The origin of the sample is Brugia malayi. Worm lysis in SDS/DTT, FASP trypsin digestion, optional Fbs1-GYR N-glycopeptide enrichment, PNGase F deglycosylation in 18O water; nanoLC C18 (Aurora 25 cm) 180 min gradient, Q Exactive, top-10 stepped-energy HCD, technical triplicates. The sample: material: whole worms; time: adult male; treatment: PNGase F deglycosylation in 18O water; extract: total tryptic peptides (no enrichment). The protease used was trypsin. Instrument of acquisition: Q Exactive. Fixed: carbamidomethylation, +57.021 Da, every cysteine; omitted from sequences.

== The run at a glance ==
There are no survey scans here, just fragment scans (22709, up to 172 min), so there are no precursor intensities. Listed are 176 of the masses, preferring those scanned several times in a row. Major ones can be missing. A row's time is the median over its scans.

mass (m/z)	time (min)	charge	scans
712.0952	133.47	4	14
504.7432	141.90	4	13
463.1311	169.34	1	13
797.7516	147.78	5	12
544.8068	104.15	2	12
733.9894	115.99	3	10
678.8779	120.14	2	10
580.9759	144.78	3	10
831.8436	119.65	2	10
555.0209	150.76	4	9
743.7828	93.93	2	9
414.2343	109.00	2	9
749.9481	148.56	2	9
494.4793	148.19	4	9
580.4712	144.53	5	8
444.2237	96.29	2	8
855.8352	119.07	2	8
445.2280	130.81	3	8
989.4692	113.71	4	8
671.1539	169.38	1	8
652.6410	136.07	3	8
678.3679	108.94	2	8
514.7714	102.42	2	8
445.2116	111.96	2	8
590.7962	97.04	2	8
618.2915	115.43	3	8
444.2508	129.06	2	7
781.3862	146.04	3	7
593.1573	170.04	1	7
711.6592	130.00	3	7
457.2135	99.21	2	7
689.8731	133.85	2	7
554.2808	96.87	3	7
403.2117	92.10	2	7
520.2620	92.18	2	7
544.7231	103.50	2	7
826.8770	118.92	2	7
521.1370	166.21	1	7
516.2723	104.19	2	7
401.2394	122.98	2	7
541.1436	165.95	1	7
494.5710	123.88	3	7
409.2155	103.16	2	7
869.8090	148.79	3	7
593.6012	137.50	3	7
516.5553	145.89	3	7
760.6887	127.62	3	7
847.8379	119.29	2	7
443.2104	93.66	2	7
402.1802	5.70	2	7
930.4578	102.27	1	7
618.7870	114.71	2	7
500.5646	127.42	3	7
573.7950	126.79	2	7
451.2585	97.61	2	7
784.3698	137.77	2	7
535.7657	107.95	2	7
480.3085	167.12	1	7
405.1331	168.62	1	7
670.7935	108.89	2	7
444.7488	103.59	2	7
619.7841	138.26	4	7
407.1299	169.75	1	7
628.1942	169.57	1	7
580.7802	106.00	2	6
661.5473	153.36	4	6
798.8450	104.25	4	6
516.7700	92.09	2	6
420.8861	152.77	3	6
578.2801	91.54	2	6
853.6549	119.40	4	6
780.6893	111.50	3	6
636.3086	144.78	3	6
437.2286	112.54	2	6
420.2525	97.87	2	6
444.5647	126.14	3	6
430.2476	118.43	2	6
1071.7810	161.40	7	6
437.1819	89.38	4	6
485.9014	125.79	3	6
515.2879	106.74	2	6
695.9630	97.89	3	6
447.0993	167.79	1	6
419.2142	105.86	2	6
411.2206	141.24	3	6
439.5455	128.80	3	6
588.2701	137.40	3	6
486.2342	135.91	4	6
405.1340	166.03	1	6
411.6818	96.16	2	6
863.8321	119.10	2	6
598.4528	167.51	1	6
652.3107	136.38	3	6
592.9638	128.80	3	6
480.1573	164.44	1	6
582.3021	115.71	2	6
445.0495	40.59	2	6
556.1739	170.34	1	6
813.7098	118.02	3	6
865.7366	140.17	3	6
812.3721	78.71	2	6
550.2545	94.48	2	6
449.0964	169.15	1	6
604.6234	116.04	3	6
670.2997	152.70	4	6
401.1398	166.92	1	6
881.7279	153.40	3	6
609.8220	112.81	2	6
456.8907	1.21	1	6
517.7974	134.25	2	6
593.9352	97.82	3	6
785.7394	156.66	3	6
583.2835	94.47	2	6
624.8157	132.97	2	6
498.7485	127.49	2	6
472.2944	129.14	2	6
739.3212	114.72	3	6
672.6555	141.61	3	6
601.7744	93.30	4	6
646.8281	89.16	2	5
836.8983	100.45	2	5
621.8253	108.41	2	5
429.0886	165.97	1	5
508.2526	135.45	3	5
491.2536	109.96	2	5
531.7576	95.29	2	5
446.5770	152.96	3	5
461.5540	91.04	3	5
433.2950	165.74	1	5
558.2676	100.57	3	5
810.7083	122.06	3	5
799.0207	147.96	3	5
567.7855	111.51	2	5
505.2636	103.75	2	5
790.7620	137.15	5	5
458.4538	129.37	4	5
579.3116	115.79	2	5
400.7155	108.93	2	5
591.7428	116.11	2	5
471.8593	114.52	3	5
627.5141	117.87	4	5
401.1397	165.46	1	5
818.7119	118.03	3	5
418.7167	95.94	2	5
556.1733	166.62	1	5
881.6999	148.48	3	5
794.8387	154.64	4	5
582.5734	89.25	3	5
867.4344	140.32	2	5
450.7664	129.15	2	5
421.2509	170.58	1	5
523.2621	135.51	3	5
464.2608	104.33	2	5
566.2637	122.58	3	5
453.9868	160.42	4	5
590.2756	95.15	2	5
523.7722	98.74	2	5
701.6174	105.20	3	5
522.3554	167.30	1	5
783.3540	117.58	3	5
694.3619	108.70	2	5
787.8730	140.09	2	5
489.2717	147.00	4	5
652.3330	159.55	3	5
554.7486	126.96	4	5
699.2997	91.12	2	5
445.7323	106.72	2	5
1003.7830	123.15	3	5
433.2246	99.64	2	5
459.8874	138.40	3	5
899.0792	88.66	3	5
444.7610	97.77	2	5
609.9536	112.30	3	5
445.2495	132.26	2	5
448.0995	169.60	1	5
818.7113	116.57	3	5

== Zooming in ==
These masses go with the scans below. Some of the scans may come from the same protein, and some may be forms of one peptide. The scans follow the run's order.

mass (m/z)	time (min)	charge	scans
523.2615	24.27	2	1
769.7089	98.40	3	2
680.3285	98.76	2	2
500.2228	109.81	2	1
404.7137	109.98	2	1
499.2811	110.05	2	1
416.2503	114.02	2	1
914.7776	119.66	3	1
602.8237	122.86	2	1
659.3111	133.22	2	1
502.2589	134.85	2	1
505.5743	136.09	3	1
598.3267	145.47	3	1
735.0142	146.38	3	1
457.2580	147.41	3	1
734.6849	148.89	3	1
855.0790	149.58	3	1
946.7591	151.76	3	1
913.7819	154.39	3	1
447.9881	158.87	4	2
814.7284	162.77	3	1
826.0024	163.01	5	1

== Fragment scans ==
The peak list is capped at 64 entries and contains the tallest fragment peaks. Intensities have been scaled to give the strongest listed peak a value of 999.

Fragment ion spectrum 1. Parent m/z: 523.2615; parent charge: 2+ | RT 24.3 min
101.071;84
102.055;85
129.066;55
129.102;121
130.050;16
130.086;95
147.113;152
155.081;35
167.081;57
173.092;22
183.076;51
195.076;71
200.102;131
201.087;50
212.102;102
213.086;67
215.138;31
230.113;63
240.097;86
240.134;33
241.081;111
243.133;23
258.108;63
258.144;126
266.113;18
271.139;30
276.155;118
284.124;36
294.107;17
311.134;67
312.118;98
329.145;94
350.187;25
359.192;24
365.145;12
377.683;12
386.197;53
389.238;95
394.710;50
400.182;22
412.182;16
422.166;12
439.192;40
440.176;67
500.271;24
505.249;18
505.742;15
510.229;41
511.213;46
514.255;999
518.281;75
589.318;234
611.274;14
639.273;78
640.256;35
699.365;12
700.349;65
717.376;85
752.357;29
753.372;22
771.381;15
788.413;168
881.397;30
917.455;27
Matched peaks:
147.113 y1
276.155 y2
389.238 y3
518.281 y4
589.318 y5
717.376 y6
359.192 y6^2
788.413 y7
394.710 y7^2
917.455 y8
258.108 b2
329.145 b3
129.102 y1-H2O
130.086 y1-NH3
258.144 y2-H2O
500.271 y4-H2O
699.365 y6-H2O
700.349 y6-NH3
350.187 y6-H2O^2
771.381 y7-NH3
386.197 y7-NH3^2
240.097 b2-H2O
241.081 b2-NH3
311.134 b3-H2O
312.118 b3-NH3
439.192 b4-H2O
440.176 b4-NH3
510.229 b5-H2O
511.213 b5-NH3
639.273 b6-H2O
640.256 b6-NH3
752.357 b7-H2O
881.397 b8-H2O
101.071 a1
230.113 a2
514.255 p-H2O^2
173.092 int. EA-CO
183.076 int. EA-H2O
200.102 int. AQ
201.087 int. EA
215.138 int. EI-CO
243.133 int. EI
271.139 int. AQA
400.182 int. EAQA
102.055 imm E
Peptide: QEAQAEIEK (99%)
Source protein: V-type proton ATPase subunit G (A0A5S6PAW7)

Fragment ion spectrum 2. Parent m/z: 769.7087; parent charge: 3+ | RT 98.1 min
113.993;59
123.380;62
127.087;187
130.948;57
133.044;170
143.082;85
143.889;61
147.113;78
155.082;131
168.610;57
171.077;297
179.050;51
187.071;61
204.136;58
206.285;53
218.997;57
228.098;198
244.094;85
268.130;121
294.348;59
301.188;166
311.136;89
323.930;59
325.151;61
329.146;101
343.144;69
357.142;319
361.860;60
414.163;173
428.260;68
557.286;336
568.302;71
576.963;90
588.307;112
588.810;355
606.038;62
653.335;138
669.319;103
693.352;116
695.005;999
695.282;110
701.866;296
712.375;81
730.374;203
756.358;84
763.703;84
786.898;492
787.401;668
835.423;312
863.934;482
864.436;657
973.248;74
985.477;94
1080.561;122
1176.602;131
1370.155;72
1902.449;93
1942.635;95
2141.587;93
Matched peaks: -
Peptide: no confident match

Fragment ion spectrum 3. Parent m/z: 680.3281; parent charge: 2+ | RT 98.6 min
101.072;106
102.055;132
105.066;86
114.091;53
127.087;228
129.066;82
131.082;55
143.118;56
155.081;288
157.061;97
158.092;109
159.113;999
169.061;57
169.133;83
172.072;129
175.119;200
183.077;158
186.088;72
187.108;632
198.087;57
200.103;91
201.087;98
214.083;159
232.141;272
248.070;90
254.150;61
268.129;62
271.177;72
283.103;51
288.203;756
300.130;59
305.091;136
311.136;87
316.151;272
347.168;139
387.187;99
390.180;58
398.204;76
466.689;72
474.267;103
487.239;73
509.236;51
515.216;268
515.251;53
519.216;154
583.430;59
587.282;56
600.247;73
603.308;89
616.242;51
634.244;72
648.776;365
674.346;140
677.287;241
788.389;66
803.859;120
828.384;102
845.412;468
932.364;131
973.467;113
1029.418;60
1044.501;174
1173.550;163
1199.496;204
Matched peaks:
175.119 y1
288.203 y2
474.267 y4
603.308 y5
674.346 y6
788.389 y7
845.412 y8
973.467 y9
487.239 y9^2
1044.501 y10
1173.550 y11
587.282 y11^2
187.108 b2
316.151 b3
387.187 b4
515.251 b5
158.092 y1-NH3
271.177 y2-NH3
828.384 y8-NH3
159.113 a2
172.072 int. GN
183.077 int. EA-H2O
186.088 int. QG
200.103 int. AQ
201.087 int. EA
300.130 int. QGN
101.072 imm Q
102.055 imm E
Peptide: SVEAQGNAEADLR (99%)
Source protein: BMA-ERP-1, isoform f (Bma-erp-1, A0A0J9XVG2)

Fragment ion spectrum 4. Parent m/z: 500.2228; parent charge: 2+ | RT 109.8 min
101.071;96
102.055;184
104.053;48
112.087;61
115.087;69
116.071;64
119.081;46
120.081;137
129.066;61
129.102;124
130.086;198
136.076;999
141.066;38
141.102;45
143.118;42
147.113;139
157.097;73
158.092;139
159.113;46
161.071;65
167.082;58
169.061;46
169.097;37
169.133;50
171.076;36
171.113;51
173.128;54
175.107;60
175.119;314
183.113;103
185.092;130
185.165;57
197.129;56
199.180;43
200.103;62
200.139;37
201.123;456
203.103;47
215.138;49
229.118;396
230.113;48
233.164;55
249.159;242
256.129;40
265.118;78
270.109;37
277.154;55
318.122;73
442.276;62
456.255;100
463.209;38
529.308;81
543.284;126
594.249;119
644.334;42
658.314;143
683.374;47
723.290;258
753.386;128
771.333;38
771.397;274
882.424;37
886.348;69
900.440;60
Matched peaks:
175.119 y1
463.209 y3
594.249 y4
723.290 y5
886.348 y6
277.154 b2
158.092 y1-NH3
318.122 y2-NH3
249.159 a2
101.071 imm Q
102.055 imm E
104.053 imm M
112.087 imm R-NH3
136.076 imm Y
Peptide: LYEMQCR (98%)
Source protein: Beta-hexosaminidase (Bma-hex-1, A0A4E9EV86)

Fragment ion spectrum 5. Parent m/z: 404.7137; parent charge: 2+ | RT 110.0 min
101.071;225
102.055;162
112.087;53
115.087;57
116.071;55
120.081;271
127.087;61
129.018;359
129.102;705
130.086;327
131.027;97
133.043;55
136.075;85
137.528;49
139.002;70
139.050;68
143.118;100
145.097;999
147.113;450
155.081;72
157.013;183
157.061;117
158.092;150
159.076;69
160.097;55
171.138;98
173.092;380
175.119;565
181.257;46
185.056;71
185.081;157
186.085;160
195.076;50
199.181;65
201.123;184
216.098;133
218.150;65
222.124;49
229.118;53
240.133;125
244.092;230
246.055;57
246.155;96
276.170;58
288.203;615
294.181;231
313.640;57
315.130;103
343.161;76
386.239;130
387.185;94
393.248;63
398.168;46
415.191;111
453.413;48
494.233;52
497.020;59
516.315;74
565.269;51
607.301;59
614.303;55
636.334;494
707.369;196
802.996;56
Matched peaks:
147.113 y1
294.181 y2
636.334 y5
707.369 y6
173.092 b2
129.102 y1-H2O
130.086 y1-NH3
276.170 y2-H2O
155.081 b2-H2O
145.097 a2
343.161 int. IND
120.081 imm F
Peptide: TAINDFK (55%); or something else (45%)
Source protein: WD repeat-containing protein 48 homolog (Bm1_41555, A8Q2R5), if the peptide is right

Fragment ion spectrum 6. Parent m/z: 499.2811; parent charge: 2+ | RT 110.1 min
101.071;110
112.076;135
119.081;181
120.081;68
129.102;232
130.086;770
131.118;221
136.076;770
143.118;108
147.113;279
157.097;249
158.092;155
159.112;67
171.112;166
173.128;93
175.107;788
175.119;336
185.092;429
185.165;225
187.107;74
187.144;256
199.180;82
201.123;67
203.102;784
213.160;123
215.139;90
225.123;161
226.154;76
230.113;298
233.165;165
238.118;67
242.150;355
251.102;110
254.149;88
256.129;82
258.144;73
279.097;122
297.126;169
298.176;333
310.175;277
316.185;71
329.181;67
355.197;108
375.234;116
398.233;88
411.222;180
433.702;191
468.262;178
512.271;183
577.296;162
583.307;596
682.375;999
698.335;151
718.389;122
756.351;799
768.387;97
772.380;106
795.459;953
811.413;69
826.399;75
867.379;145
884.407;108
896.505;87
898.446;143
Matched peaks:
147.113 y1
310.175 y2
411.222 y3
512.271 y4
583.307 y5
682.375 y6
795.459 y7
398.233 y7^2
896.505 y8
203.102 b2
316.185 b3
129.102 y1-H2O
130.086 y1-NH3
185.092 b2-H2O
298.176 b3-H2O
175.107 a2
143.118 int. VA-CO
171.112 int. VA
185.165 int. IV-CO
187.144 int. TI-CO
213.160 int. IV
215.139 int. TI
136.076 imm Y
Peptide: TTIVATTYK (99%)
Source protein: proteasome endopeptidase complex (bma-pbs-2, A0A0J9XUD6)

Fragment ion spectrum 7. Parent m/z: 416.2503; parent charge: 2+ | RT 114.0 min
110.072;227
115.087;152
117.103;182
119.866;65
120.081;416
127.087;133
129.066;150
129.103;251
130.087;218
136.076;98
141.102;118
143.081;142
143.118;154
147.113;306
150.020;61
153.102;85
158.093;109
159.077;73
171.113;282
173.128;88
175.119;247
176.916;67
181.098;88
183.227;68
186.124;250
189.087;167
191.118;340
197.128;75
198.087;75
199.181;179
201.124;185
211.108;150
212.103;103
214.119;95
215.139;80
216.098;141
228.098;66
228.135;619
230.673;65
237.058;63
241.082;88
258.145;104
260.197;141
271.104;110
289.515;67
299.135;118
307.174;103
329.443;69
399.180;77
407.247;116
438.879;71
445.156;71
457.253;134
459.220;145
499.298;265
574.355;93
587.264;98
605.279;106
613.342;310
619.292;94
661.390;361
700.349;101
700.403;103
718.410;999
Matched peaks:
147.113 y1
260.197 y2
574.355 y5
661.390 y6
718.410 y7
171.113 b2
258.145 b3
129.103 y1-H2O
130.087 y1-NH3
700.403 y7-H2O
153.102 b2-H2O
143.118 a2
407.247 p-H2O^2
Peptide: LGSTNVLK (95%)
Source protein: proteasome endopeptidase complex (bma-pbs-2, A0A0J9XUD6)

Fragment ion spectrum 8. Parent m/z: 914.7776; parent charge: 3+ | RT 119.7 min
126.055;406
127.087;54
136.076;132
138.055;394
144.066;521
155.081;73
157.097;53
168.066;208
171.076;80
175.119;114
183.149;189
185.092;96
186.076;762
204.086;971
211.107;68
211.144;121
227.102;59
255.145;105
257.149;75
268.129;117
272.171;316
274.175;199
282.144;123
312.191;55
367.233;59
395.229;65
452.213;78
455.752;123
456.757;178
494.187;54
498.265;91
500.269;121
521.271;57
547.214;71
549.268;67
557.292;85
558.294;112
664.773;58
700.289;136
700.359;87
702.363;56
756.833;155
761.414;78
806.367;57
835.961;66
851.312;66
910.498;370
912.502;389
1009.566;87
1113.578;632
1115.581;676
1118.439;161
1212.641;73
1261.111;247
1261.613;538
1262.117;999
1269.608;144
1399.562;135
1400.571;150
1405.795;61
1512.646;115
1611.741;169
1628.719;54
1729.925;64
Matched peaks: -
Peptide: no peptide assigned

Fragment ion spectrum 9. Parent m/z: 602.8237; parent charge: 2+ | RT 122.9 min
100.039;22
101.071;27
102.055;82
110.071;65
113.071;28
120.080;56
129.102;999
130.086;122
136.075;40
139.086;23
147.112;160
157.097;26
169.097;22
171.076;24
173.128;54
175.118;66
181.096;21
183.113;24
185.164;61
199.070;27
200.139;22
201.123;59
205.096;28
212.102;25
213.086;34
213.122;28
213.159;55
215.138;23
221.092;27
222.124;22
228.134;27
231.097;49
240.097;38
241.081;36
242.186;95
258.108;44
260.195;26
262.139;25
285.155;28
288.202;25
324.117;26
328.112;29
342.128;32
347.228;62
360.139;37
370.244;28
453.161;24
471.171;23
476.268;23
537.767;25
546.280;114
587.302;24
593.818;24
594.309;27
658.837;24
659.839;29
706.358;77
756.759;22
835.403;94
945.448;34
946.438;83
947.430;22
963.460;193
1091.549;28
Matched peaks:
147.112 y1
260.195 y2
347.228 y3
476.268 y4
706.358 y6
835.403 y7
963.460 y8
1091.549 y9
546.280 y9^2
242.186 b2
370.244 b3
945.448 b8
129.102 y1-H2O
130.086 y1-NH3
587.302 y5-H2O
946.438 y8-NH3
537.767 y9-NH3^2
593.818 p-H2O^2
594.309 p-NH3^2
342.128 int. ETE-H2O
360.139 int. ETE
101.071 imm Q
102.055 imm E
Peptide: IKQETEESIK (99%)
Source protein: V-type proton ATPase subunit G (A0A5S6PAW7)

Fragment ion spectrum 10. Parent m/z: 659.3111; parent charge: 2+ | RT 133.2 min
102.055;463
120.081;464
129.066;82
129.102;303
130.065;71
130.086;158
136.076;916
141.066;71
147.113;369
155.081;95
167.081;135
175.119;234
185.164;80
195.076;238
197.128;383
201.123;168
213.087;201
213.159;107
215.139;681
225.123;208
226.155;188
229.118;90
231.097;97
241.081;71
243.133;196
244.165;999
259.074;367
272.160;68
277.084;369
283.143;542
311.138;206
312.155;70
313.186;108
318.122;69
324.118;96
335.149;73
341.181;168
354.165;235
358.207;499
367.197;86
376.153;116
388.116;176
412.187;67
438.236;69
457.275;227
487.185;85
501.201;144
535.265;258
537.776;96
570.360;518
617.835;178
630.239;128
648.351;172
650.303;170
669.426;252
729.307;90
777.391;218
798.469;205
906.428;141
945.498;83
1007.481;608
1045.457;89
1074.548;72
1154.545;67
Matched peaks:
175.119 y1
335.149 y2
535.265 y4
648.351 y5
777.391 y6
906.428 y7
1007.481 y8
1154.545 y9
311.138 b2
412.187 b3
318.122 y2-NH3
283.143 a2
650.303 p-H2O^2
102.055 imm E
120.081 imm F
136.076 imm Y
Peptide: YFTEELSLCR (99%)
Source protein: Phosphoglucomutase/phosphomannomutase, C-terminal domain containing protein (A0A5S6PTA1)
Probably mixed in: ELEM[+15.9949]EVIVNPK [z=2] - y1 147.113, b2 243.133, y2 244.165, y3 358.207, y4 457.275, y5 570.360, y6 669.426, y7 798.469, y9 1074.548

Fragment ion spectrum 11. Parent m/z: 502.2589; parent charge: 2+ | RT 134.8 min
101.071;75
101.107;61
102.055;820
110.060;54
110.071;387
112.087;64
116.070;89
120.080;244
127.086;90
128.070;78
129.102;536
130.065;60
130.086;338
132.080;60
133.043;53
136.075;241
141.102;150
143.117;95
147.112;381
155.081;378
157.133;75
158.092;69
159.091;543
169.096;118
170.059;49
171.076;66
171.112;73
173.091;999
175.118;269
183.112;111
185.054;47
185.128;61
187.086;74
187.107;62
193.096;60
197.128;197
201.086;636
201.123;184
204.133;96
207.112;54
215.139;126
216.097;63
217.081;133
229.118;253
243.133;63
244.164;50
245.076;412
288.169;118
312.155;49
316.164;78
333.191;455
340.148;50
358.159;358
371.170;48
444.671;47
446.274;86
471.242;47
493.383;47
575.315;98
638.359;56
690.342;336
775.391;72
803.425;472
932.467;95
Matched peaks:
147.112 y1
333.191 y2
446.274 y3
575.315 y4
690.342 y5
803.425 y6
932.467 y7
201.086 b2
129.102 y1-H2O
130.086 y1-NH3
316.164 y2-NH3
173.091 a2
340.148 int. EID-H2O
358.159 int. EID
471.242 int. IDEL
101.107 imm K
102.055 imm E
159.091 imm W
Peptide: AEIDELWK (99%)
Source protein: Phosphoglucomutase/phosphomannomutase, C-terminal domain containing protein (A0A5S6PTA1)

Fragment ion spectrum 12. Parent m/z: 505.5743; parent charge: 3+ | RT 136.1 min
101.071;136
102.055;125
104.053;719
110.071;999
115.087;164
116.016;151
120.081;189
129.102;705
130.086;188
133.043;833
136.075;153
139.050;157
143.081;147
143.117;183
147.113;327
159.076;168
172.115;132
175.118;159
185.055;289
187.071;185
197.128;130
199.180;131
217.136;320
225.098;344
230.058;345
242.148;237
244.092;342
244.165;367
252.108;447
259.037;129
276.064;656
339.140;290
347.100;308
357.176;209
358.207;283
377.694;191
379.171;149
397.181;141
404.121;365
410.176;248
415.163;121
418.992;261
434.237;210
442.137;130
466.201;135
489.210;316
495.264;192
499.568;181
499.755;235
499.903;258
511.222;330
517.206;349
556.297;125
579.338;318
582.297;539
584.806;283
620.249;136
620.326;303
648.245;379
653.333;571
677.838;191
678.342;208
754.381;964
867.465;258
Matched peaks:
147.113 y1
244.165 y2
358.207 y3
495.264 y4
582.297 y5
653.333 y6
754.381 y7
377.694 y7^2
867.465 y8
434.237 y8^2
499.755 y9^2
556.297 y10^2
584.806 y11^2
620.326 y12^2
677.838 y13^2
276.064 b2
347.100 b3
404.121 b4
517.206 b5
648.245 b6
129.102 y1-H2O
130.086 y1-NH3
133.043 a1
489.210 a5
620.249 a6
499.568 p-H2O^3
159.076 int. AS
187.071 int. DA
225.098 int. SH
242.148 int. AGL
244.092 int. DAG
252.108 int. HN
339.140 int. SHN
357.176 int. DAGL
397.181 int. TASH
410.176 int. ASHN
104.053 imm M
110.071 imm H
499.903 p-H2O^3 isotope
678.342 y13^2 isotope
Peptide: CDAGLMITASHNPK (99%)
Source protein: Phosphoglucomutase/phosphomannomutase, C-terminal domain containing protein (A0A5S6PTA1)

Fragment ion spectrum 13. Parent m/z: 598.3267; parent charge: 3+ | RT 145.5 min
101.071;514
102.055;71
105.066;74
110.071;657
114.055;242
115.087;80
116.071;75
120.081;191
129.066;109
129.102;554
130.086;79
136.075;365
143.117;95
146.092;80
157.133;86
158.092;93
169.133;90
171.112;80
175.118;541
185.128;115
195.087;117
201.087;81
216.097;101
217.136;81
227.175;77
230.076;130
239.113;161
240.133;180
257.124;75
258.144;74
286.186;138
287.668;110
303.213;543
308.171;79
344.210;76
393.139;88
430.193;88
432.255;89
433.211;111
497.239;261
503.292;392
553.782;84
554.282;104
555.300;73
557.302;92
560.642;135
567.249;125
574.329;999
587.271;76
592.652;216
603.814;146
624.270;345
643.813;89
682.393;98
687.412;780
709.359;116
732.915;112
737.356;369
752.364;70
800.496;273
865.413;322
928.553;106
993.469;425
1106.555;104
Matched peaks:
175.118 y1
303.213 y2
432.255 y3
503.292 y4
574.329 y5
287.668 y5^2
687.412 y6
344.210 y6^2
800.496 y7
928.553 y8
682.393 y12^2
732.915 y13^2
560.642 y15^3
114.055 b1
201.087 b2
430.193 b4
567.249 b5
624.270 b6
737.356 b7
865.413 b8
433.211 b8^2
993.469 b9
497.239 b9^2
1106.555 b10
553.782 b10^2
158.092 y1-NH3
286.186 y2-NH3
557.302 y5-NH3
709.359 a7
592.652 p-NH3^3
143.117 int. GI-CO
157.133 int. LA-CO
171.112 int. GI
185.128 int. LA
195.087 int. HG
216.097 int. SQ
227.175 int. LL
239.113 int. TH
240.133 int. EK-H2O
257.124 int. QQ
258.144 int. EK
308.171 int. HGI
101.071 imm Q
102.055 imm E
110.071 imm H
554.282 b10^2 isotope
Peptide: [+42.0106]-ASQTHGIQQLLAAEKR (99%)
Source protein: V-type proton ATPase subunit G (A0A5S6PAW7)

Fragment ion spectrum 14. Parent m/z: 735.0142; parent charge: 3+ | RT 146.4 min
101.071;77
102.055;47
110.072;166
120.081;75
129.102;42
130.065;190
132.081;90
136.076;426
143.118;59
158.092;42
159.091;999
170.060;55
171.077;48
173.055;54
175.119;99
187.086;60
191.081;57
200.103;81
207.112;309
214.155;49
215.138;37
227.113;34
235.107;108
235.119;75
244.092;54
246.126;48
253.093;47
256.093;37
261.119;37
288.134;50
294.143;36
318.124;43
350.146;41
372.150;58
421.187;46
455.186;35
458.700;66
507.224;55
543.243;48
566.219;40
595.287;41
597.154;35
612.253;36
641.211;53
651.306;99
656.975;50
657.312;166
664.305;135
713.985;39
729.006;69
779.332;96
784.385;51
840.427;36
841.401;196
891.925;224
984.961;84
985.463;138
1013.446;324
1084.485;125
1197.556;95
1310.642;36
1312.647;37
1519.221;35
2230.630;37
Matched peaks:
175.119 y1
664.305 y5
779.332 y6
458.700 y7^2
1013.446 y8
507.224 y8^2
1084.485 y9
1197.556 y10
1310.642 y11
841.401 y15^2
891.925 y16^2
984.961 y17^2
656.975 y17^3
235.107 b2
421.187 b3
158.092 y1-NH3
318.124 y2-NH3
207.112 a2
729.006 p-H2O^3
173.055 int. N[+0.9840]G
200.103 int. AQ
235.119 int. PH
244.092 int. N[+0.9840]GA
253.093 int. HD
288.134 int. WT
350.146 int. PHD
372.150 int. N[+0.9840]GAQ
566.219 int. PHDSE
101.071 imm Q
102.055 imm E
110.072 imm H
136.076 imm Y
159.091 imm W
985.463 y17^2 isotope
Peptide: AYWTN[+0.9840]GAQILAPHDSEICR (80%); or AYWTNGAQ[+0.9840]ILAPHDSEICR (15%)
Source protein: Phosphoglucomutase/phosphomannomutase, C-terminal domain containing protein (A0A5S6PTA1)

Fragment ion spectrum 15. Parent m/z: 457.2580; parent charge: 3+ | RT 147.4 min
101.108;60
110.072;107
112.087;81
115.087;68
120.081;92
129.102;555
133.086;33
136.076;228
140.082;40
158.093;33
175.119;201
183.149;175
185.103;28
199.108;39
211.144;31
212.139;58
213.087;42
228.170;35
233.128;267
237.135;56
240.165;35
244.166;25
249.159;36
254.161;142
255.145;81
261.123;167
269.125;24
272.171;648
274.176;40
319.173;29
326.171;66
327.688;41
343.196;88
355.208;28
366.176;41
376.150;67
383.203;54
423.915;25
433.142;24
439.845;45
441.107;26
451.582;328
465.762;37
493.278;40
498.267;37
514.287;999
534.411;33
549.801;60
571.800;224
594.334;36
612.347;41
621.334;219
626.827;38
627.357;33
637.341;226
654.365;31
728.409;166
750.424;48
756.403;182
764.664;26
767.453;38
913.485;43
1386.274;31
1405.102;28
Matched peaks:
175.119 y1
272.171 y2
654.365 y5
327.688 y5^2
767.453 y6
465.762 y7^2
514.287 y8^2
571.800 y9^2
621.334 y10^2
228.170 b2
343.196 b3
549.801 b9^2
158.093 y1-NH3
254.161 y2-H2O
255.145 y2-NH3
383.203 y3-H2O
637.341 y5-NH3
319.173 y5-NH3^2
750.424 y6-NH3
913.485 y7-NH3
211.144 b2-NH3
326.171 b3-NH3
101.108 a1
451.582 p-NH3^3
213.087 int. DP
233.128 int. PY-CO
261.123 int. PY
376.150 int. DPY
627.357 int. PYIPR
756.403 int. PYIPRE
112.087 imm R-NH3
136.076 imm Y
Peptide: KVDPYIPREPR (99%)
Source protein: Bm7154, isoform b (Bma-clp-1.2, A0A0K0JR49)

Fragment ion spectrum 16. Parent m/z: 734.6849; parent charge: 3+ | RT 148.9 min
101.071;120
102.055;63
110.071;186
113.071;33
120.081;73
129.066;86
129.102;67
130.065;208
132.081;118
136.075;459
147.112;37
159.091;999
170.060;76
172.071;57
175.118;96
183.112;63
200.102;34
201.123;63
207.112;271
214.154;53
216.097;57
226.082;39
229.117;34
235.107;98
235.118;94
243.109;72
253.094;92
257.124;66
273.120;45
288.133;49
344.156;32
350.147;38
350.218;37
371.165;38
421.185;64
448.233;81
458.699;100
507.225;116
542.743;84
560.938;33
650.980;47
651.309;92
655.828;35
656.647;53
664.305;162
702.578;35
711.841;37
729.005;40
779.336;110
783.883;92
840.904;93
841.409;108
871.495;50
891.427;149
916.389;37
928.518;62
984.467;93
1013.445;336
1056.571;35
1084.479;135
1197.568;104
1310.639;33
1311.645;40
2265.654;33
Matched peaks:
175.118 y1
448.233 y3
664.305 y5
779.336 y6
916.389 y7
458.699 y7^2
1013.445 y8
507.225 y8^2
1084.479 y9
542.743 y9^2
1197.568 y10
1310.639 y11
655.828 y11^2
783.883 y14^2
840.904 y15^2
891.427 y16^2
984.467 y17^2
656.647 y17^3
235.107 b2
421.185 b3
207.112 a2
729.005 p-NH3^3
129.066 int. GA
172.071 int. NG
200.102 int. AQ
216.097 int. TN
235.118 int. PH
243.109 int. NGA
253.094 int. HD
257.124 int. GAQ
273.120 int. TNG
288.133 int. WT
344.156 int. TNGA
350.147 int. YW
371.165 int. NGAQ
101.071 imm Q
102.055 imm E
110.071 imm H
136.075 imm Y
159.091 imm W
841.409 y15^2 isotope
1311.645 y11 isotope
Peptide: AYWTNGAQILAPHDSEICR (99%)
Source protein: Phosphoglucomutase/phosphomannomutase, C-terminal domain containing protein (A0A5S6PTA1)

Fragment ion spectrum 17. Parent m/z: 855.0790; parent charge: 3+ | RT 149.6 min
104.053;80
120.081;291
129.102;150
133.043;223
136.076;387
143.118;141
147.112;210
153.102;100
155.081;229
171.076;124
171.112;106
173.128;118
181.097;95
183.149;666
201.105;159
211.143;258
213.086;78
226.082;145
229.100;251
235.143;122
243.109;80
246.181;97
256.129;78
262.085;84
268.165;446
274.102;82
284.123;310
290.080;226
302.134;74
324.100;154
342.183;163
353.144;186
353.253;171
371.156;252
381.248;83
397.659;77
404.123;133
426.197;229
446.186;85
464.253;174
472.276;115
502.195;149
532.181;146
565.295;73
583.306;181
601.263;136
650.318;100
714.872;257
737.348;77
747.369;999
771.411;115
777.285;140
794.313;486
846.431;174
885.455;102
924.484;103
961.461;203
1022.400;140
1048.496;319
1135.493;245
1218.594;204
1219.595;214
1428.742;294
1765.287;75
Matched peaks:
147.112 y1
246.181 y2
464.253 y4
650.318 y6
747.369 y7
846.431 y8
961.461 y9
1048.496 y10
1218.594 y12
1428.742 y14
714.872 y14^2
771.411 y15^2
885.455 y17^2
794.313 b6
1022.400 b8
1135.493 b9
129.102 y1-H2O
777.285 b6-NH3
235.143 a2
268.165 int. PIG
274.102 int. GES
284.123 int. PGE
302.134 int. SDV
342.183 int. PML
371.156 int. PGES
381.248 int. LPIG
404.123 int. CEN
502.195 int. PGESM
532.181 int. CENQ
583.306 int. PIGLSD
601.263 int. PGESMV
104.053 imm M
133.043 imm C(cam)
136.076 imm Y
1219.595 y12 isotope
Peptide: VYCENQPMLPIGLSDVPGESMVK (99%)
Source protein: Casein kinase II subunit beta (Bm1_48865, A8QBV5)

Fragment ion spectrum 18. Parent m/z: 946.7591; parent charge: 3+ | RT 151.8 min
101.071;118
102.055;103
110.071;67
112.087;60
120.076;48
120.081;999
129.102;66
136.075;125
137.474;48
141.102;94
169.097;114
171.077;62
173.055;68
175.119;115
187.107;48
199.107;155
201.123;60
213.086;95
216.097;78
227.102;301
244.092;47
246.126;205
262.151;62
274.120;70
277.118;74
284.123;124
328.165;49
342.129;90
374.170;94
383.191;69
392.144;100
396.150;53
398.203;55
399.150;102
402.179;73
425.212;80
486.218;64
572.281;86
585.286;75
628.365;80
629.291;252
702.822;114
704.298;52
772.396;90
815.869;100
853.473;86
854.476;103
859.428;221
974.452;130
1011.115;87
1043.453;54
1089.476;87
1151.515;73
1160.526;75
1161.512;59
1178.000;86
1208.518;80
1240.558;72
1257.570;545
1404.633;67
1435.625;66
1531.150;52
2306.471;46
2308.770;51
Matched peaks:
175.119 y1
262.151 y2
425.212 y3
572.281 y4
772.396 y6
859.428 y7
974.452 y8
1089.476 y9
1160.526 y10
1257.570 y11
629.291 y11^2
1404.633 y12
702.822 y12^2
815.869 y14^2
274.120 b2
402.179 b3
704.298 b6
1208.518 b10
1240.558 y11-NH3
246.126 a2
141.102 int. PA-CO
169.097 int. PA
199.107 int. PE-CO
201.123 int. SL
213.086 int. DP
216.097 int. QS
227.102 int. PE
277.118 int. FE
284.123 int. PAD
342.129 int. EDP
374.170 int. PEF
392.144 int. FED
399.150 int. PADD
101.071 imm Q
102.055 imm E
112.087 imm R-NH3
120.081 imm F
136.075 imm Y
Peptide: CLQSNTLFEDPEFPADDSSLFYSR (99%)
Source protein: Bm7154, isoform b (Bma-clp-1.2, A0A0K0JR49)

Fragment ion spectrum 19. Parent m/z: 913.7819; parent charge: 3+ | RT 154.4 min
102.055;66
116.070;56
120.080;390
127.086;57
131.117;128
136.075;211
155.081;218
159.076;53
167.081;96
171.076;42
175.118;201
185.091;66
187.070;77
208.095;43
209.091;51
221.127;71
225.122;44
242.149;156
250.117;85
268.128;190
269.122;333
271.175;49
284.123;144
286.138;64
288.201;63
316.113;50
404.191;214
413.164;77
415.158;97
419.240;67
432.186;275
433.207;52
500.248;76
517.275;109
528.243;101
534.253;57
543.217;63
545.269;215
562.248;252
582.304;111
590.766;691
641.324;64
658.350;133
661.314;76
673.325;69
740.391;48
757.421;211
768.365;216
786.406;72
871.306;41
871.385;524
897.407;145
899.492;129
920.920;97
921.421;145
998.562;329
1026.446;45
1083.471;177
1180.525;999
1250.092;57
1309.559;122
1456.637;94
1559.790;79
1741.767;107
Matched peaks:
175.118 y1
288.201 y2
419.240 y3
582.304 y4
768.365 y6
897.407 y7
1026.446 y8
1083.471 y9
1180.525 y10
590.766 y10^2
1309.559 y11
1456.637 y12
1741.767 y15
871.385 y15^2
920.920 y16^2
242.149 b2
673.325 b6
786.406 b7
899.492 b8
998.562 b9
1559.790 b14
271.175 y2-NH3
225.122 b2-NH3
127.086 int. PG-CO
155.081 int. PG
159.076 int. GE-CO
167.081 int. PS-H2O
185.091 int. PS
187.070 int. GE
268.128 int. PST-H2O
269.122 int. PGN
284.123 int. EPG
286.138 int. PST
316.113 int. GEE
413.164 int. EPGE
432.186 int. PGNY
433.207 int. PSTF
545.269 int. PGNYI
562.248 int. PSTFE
658.350 int. PGNYII
102.055 imm E
120.080 imm F
136.075 imm Y
921.421 y16^2 isotope
Peptide: LQPGNYIIVPSTFEPGEEGEYMLR (99%)
Source protein: Bm7154, isoform b (Bma-clp-1.2, A0A0K0JR49)

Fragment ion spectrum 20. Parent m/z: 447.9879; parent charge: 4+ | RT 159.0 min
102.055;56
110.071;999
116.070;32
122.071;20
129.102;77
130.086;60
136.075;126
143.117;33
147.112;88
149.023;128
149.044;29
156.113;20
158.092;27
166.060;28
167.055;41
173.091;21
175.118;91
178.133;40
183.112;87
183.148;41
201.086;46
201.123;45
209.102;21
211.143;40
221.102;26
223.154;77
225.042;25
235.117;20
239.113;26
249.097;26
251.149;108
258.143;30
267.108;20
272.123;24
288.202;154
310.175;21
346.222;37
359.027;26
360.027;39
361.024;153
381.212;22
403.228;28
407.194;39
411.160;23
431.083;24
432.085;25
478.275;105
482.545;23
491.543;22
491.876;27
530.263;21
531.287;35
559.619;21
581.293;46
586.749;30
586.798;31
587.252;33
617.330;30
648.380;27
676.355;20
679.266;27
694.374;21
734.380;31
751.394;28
Matched peaks:
147.112 y1
407.194 y3
617.330 y5
201.123 b2
586.798 b11^2
129.102 y1-H2O
130.086 y1-NH3
258.143 y2-H2O
183.112 b2-H2O
411.160 int. HSAD
102.055 imm E
110.071 imm H
Peptide: LSTHPLLHSADPIMEK (90%)
Source protein: Phosphoglucomutase/phosphomannomutase, C-terminal domain containing protein (A0A5S6PTA1)

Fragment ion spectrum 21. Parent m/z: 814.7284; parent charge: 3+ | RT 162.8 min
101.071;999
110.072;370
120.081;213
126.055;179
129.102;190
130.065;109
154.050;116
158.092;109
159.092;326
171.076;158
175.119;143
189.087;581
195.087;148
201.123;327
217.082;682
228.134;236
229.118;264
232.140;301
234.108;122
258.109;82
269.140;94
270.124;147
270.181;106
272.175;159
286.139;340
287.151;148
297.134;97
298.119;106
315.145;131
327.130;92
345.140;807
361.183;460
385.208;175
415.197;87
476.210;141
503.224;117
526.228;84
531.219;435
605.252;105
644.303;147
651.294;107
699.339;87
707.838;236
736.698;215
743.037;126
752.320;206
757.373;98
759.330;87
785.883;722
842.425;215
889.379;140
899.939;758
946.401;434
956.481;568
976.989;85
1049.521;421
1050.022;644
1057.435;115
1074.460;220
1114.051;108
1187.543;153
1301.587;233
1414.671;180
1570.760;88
Matched peaks:
175.119 y1
232.140 y2
361.183 y3
476.210 y4
605.252 y5
752.320 y6
889.379 y7
946.401 y8
1074.460 y9
1187.543 y10
1301.587 y11
651.294 y11^2
1414.671 y12
707.838 y12^2
757.373 y13^2
1570.760 y14
785.883 y14^2
842.425 y15^2
899.939 y16^2
956.481 y17^2
1049.521 y18^2
217.082 b2
345.140 b3
531.219 b4
644.303 b5
759.330 b6
158.092 y1-NH3
1057.435 y9-NH3
327.130 b3-H2O
189.087 a2
503.224 a4
195.087 int. GH
201.123 int. ID-CO
228.134 int. LN
229.118 int. ID
258.109 int. EQ
270.181 int. IGV
286.139 int. DIG
287.151 int. QW-CO
315.145 int. QW
385.208 int. DIGV
415.197 int. WID
101.071 imm Q
110.072 imm H
120.081 imm F
159.092 imm W
1050.022 y18^2 isotope
Peptide: SEQWIDIGVLNLQGHFEDEGR (99%)
Source protein: BMA-TTR-41 (bma-ttr-41, A0A0H5SAB8)

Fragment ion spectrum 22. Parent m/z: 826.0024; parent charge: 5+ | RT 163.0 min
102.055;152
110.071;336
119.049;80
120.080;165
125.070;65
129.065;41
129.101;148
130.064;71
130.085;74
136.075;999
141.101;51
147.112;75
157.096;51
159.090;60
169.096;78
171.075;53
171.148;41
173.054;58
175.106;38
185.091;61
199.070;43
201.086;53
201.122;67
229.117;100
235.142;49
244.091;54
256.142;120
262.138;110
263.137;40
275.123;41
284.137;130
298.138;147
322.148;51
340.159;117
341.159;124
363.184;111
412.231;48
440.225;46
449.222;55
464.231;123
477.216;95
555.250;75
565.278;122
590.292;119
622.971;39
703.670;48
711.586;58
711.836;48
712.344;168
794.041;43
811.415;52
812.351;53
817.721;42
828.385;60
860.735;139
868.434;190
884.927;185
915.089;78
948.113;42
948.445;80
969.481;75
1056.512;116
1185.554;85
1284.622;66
Matched peaks: -
Peptide: not identified

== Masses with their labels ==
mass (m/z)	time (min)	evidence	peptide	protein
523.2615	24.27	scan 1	QEAQAEIEK	V-type proton ATPase subunit G (A0A5S6PAW7)
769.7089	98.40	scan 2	unknown	-
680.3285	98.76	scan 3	SVEAQGNAEADLR	Bma-erp-1
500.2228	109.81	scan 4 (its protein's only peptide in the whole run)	LYEMQCR	Bma-hex-1 (rests on one peptide)
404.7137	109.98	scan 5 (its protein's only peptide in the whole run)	TAINDFK (uncertain)	Bm1_41555, if the peptide is right (rests on one peptide)
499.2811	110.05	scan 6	TTIVATTYK	bma-pbs-2
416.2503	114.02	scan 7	LGSTNVLK	bma-pbs-2
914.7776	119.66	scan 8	unknown	-
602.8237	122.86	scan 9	IKQETEESIK	V-type proton ATPase subunit G (A0A5S6PAW7)
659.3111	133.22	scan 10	YFTEELSLCR	Phosphoglucomutase/phosphomannomutase, C-terminal domain containing protein (A0A5S6PTA1)
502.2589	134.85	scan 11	AEIDELWK	Phosphoglucomutase/phosphomannomutase, C-terminal domain containing protein (A0A5S6PTA1)
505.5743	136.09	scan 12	CDAGLMITASHNPK	Phosphoglucomutase/phosphomannomutase, C-terminal domain containing protein (A0A5S6PTA1)
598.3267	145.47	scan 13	[+42.0106]-ASQTHGIQQLLAAEKR	V-type proton ATPase subunit G (A0A5S6PAW7)
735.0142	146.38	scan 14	AYWTN[+0.9840]GAQILAPHDSEICR (site uncertain)	Phosphoglucomutase/phosphomannomutase, C-terminal domain containing protein (A0A5S6PTA1)
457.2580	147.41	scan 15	KVDPYIPREPR	Bma-clp-1.2
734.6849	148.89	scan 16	AYWTNGAQILAPHDSEICR	Phosphoglucomutase/phosphomannomutase, C-terminal domain containing protein (A0A5S6PTA1)
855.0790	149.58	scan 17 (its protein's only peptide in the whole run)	VYCENQPMLPIGLSDVPGESMVK	Casein kinase II subunit beta (A8QBV5) (rests on one peptide)
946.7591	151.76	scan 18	CLQSNTLFEDPEFPADDSSLFYSR	Bma-clp-1.2
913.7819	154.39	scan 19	LQPGNYIIVPSTFEPGEEGEYMLR	Bma-clp-1.2
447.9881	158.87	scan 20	LSTHPLLHSADPIMEK	Phosphoglucomutase/phosphomannomutase, C-terminal domain containing protein (A0A5S6PTA1)
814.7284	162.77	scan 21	SEQWIDIGVLNLQGHFEDEGR	bma-ttr-41
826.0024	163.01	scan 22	unknown	-

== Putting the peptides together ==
- Scans 1, 9 and 13: 3 peptides of V-type proton ATPase subunit G (A0A5S6PAW7). These scans cover residues 3-18, 39-47 and 74-83 of its 126 residues.
- Scans 6 and 7: 2 peptides of proteasome endopeptidase complex (bma-pbs-2, A0A0J9XUD6). These scans cover residues 43-51 and 250-257 of its 273 residues.
- Scans 10, 11, 12, 14, 16 and 20: 5 peptides of Phosphoglucomutase/phosphomannomutase, C-terminal domain containing protein (A0A5S6PTA1). These scans cover residues 22-29, 138-151, 158-176 and 194-219 of its 591 residues.
- Scans 15, 18 and 19: 3 peptides of Bm7154, isoform b (Bma-clp-1.2, A0A0K0JR49). These scans cover residues 160-170, 194-217 and 649-672 of its 682 residues.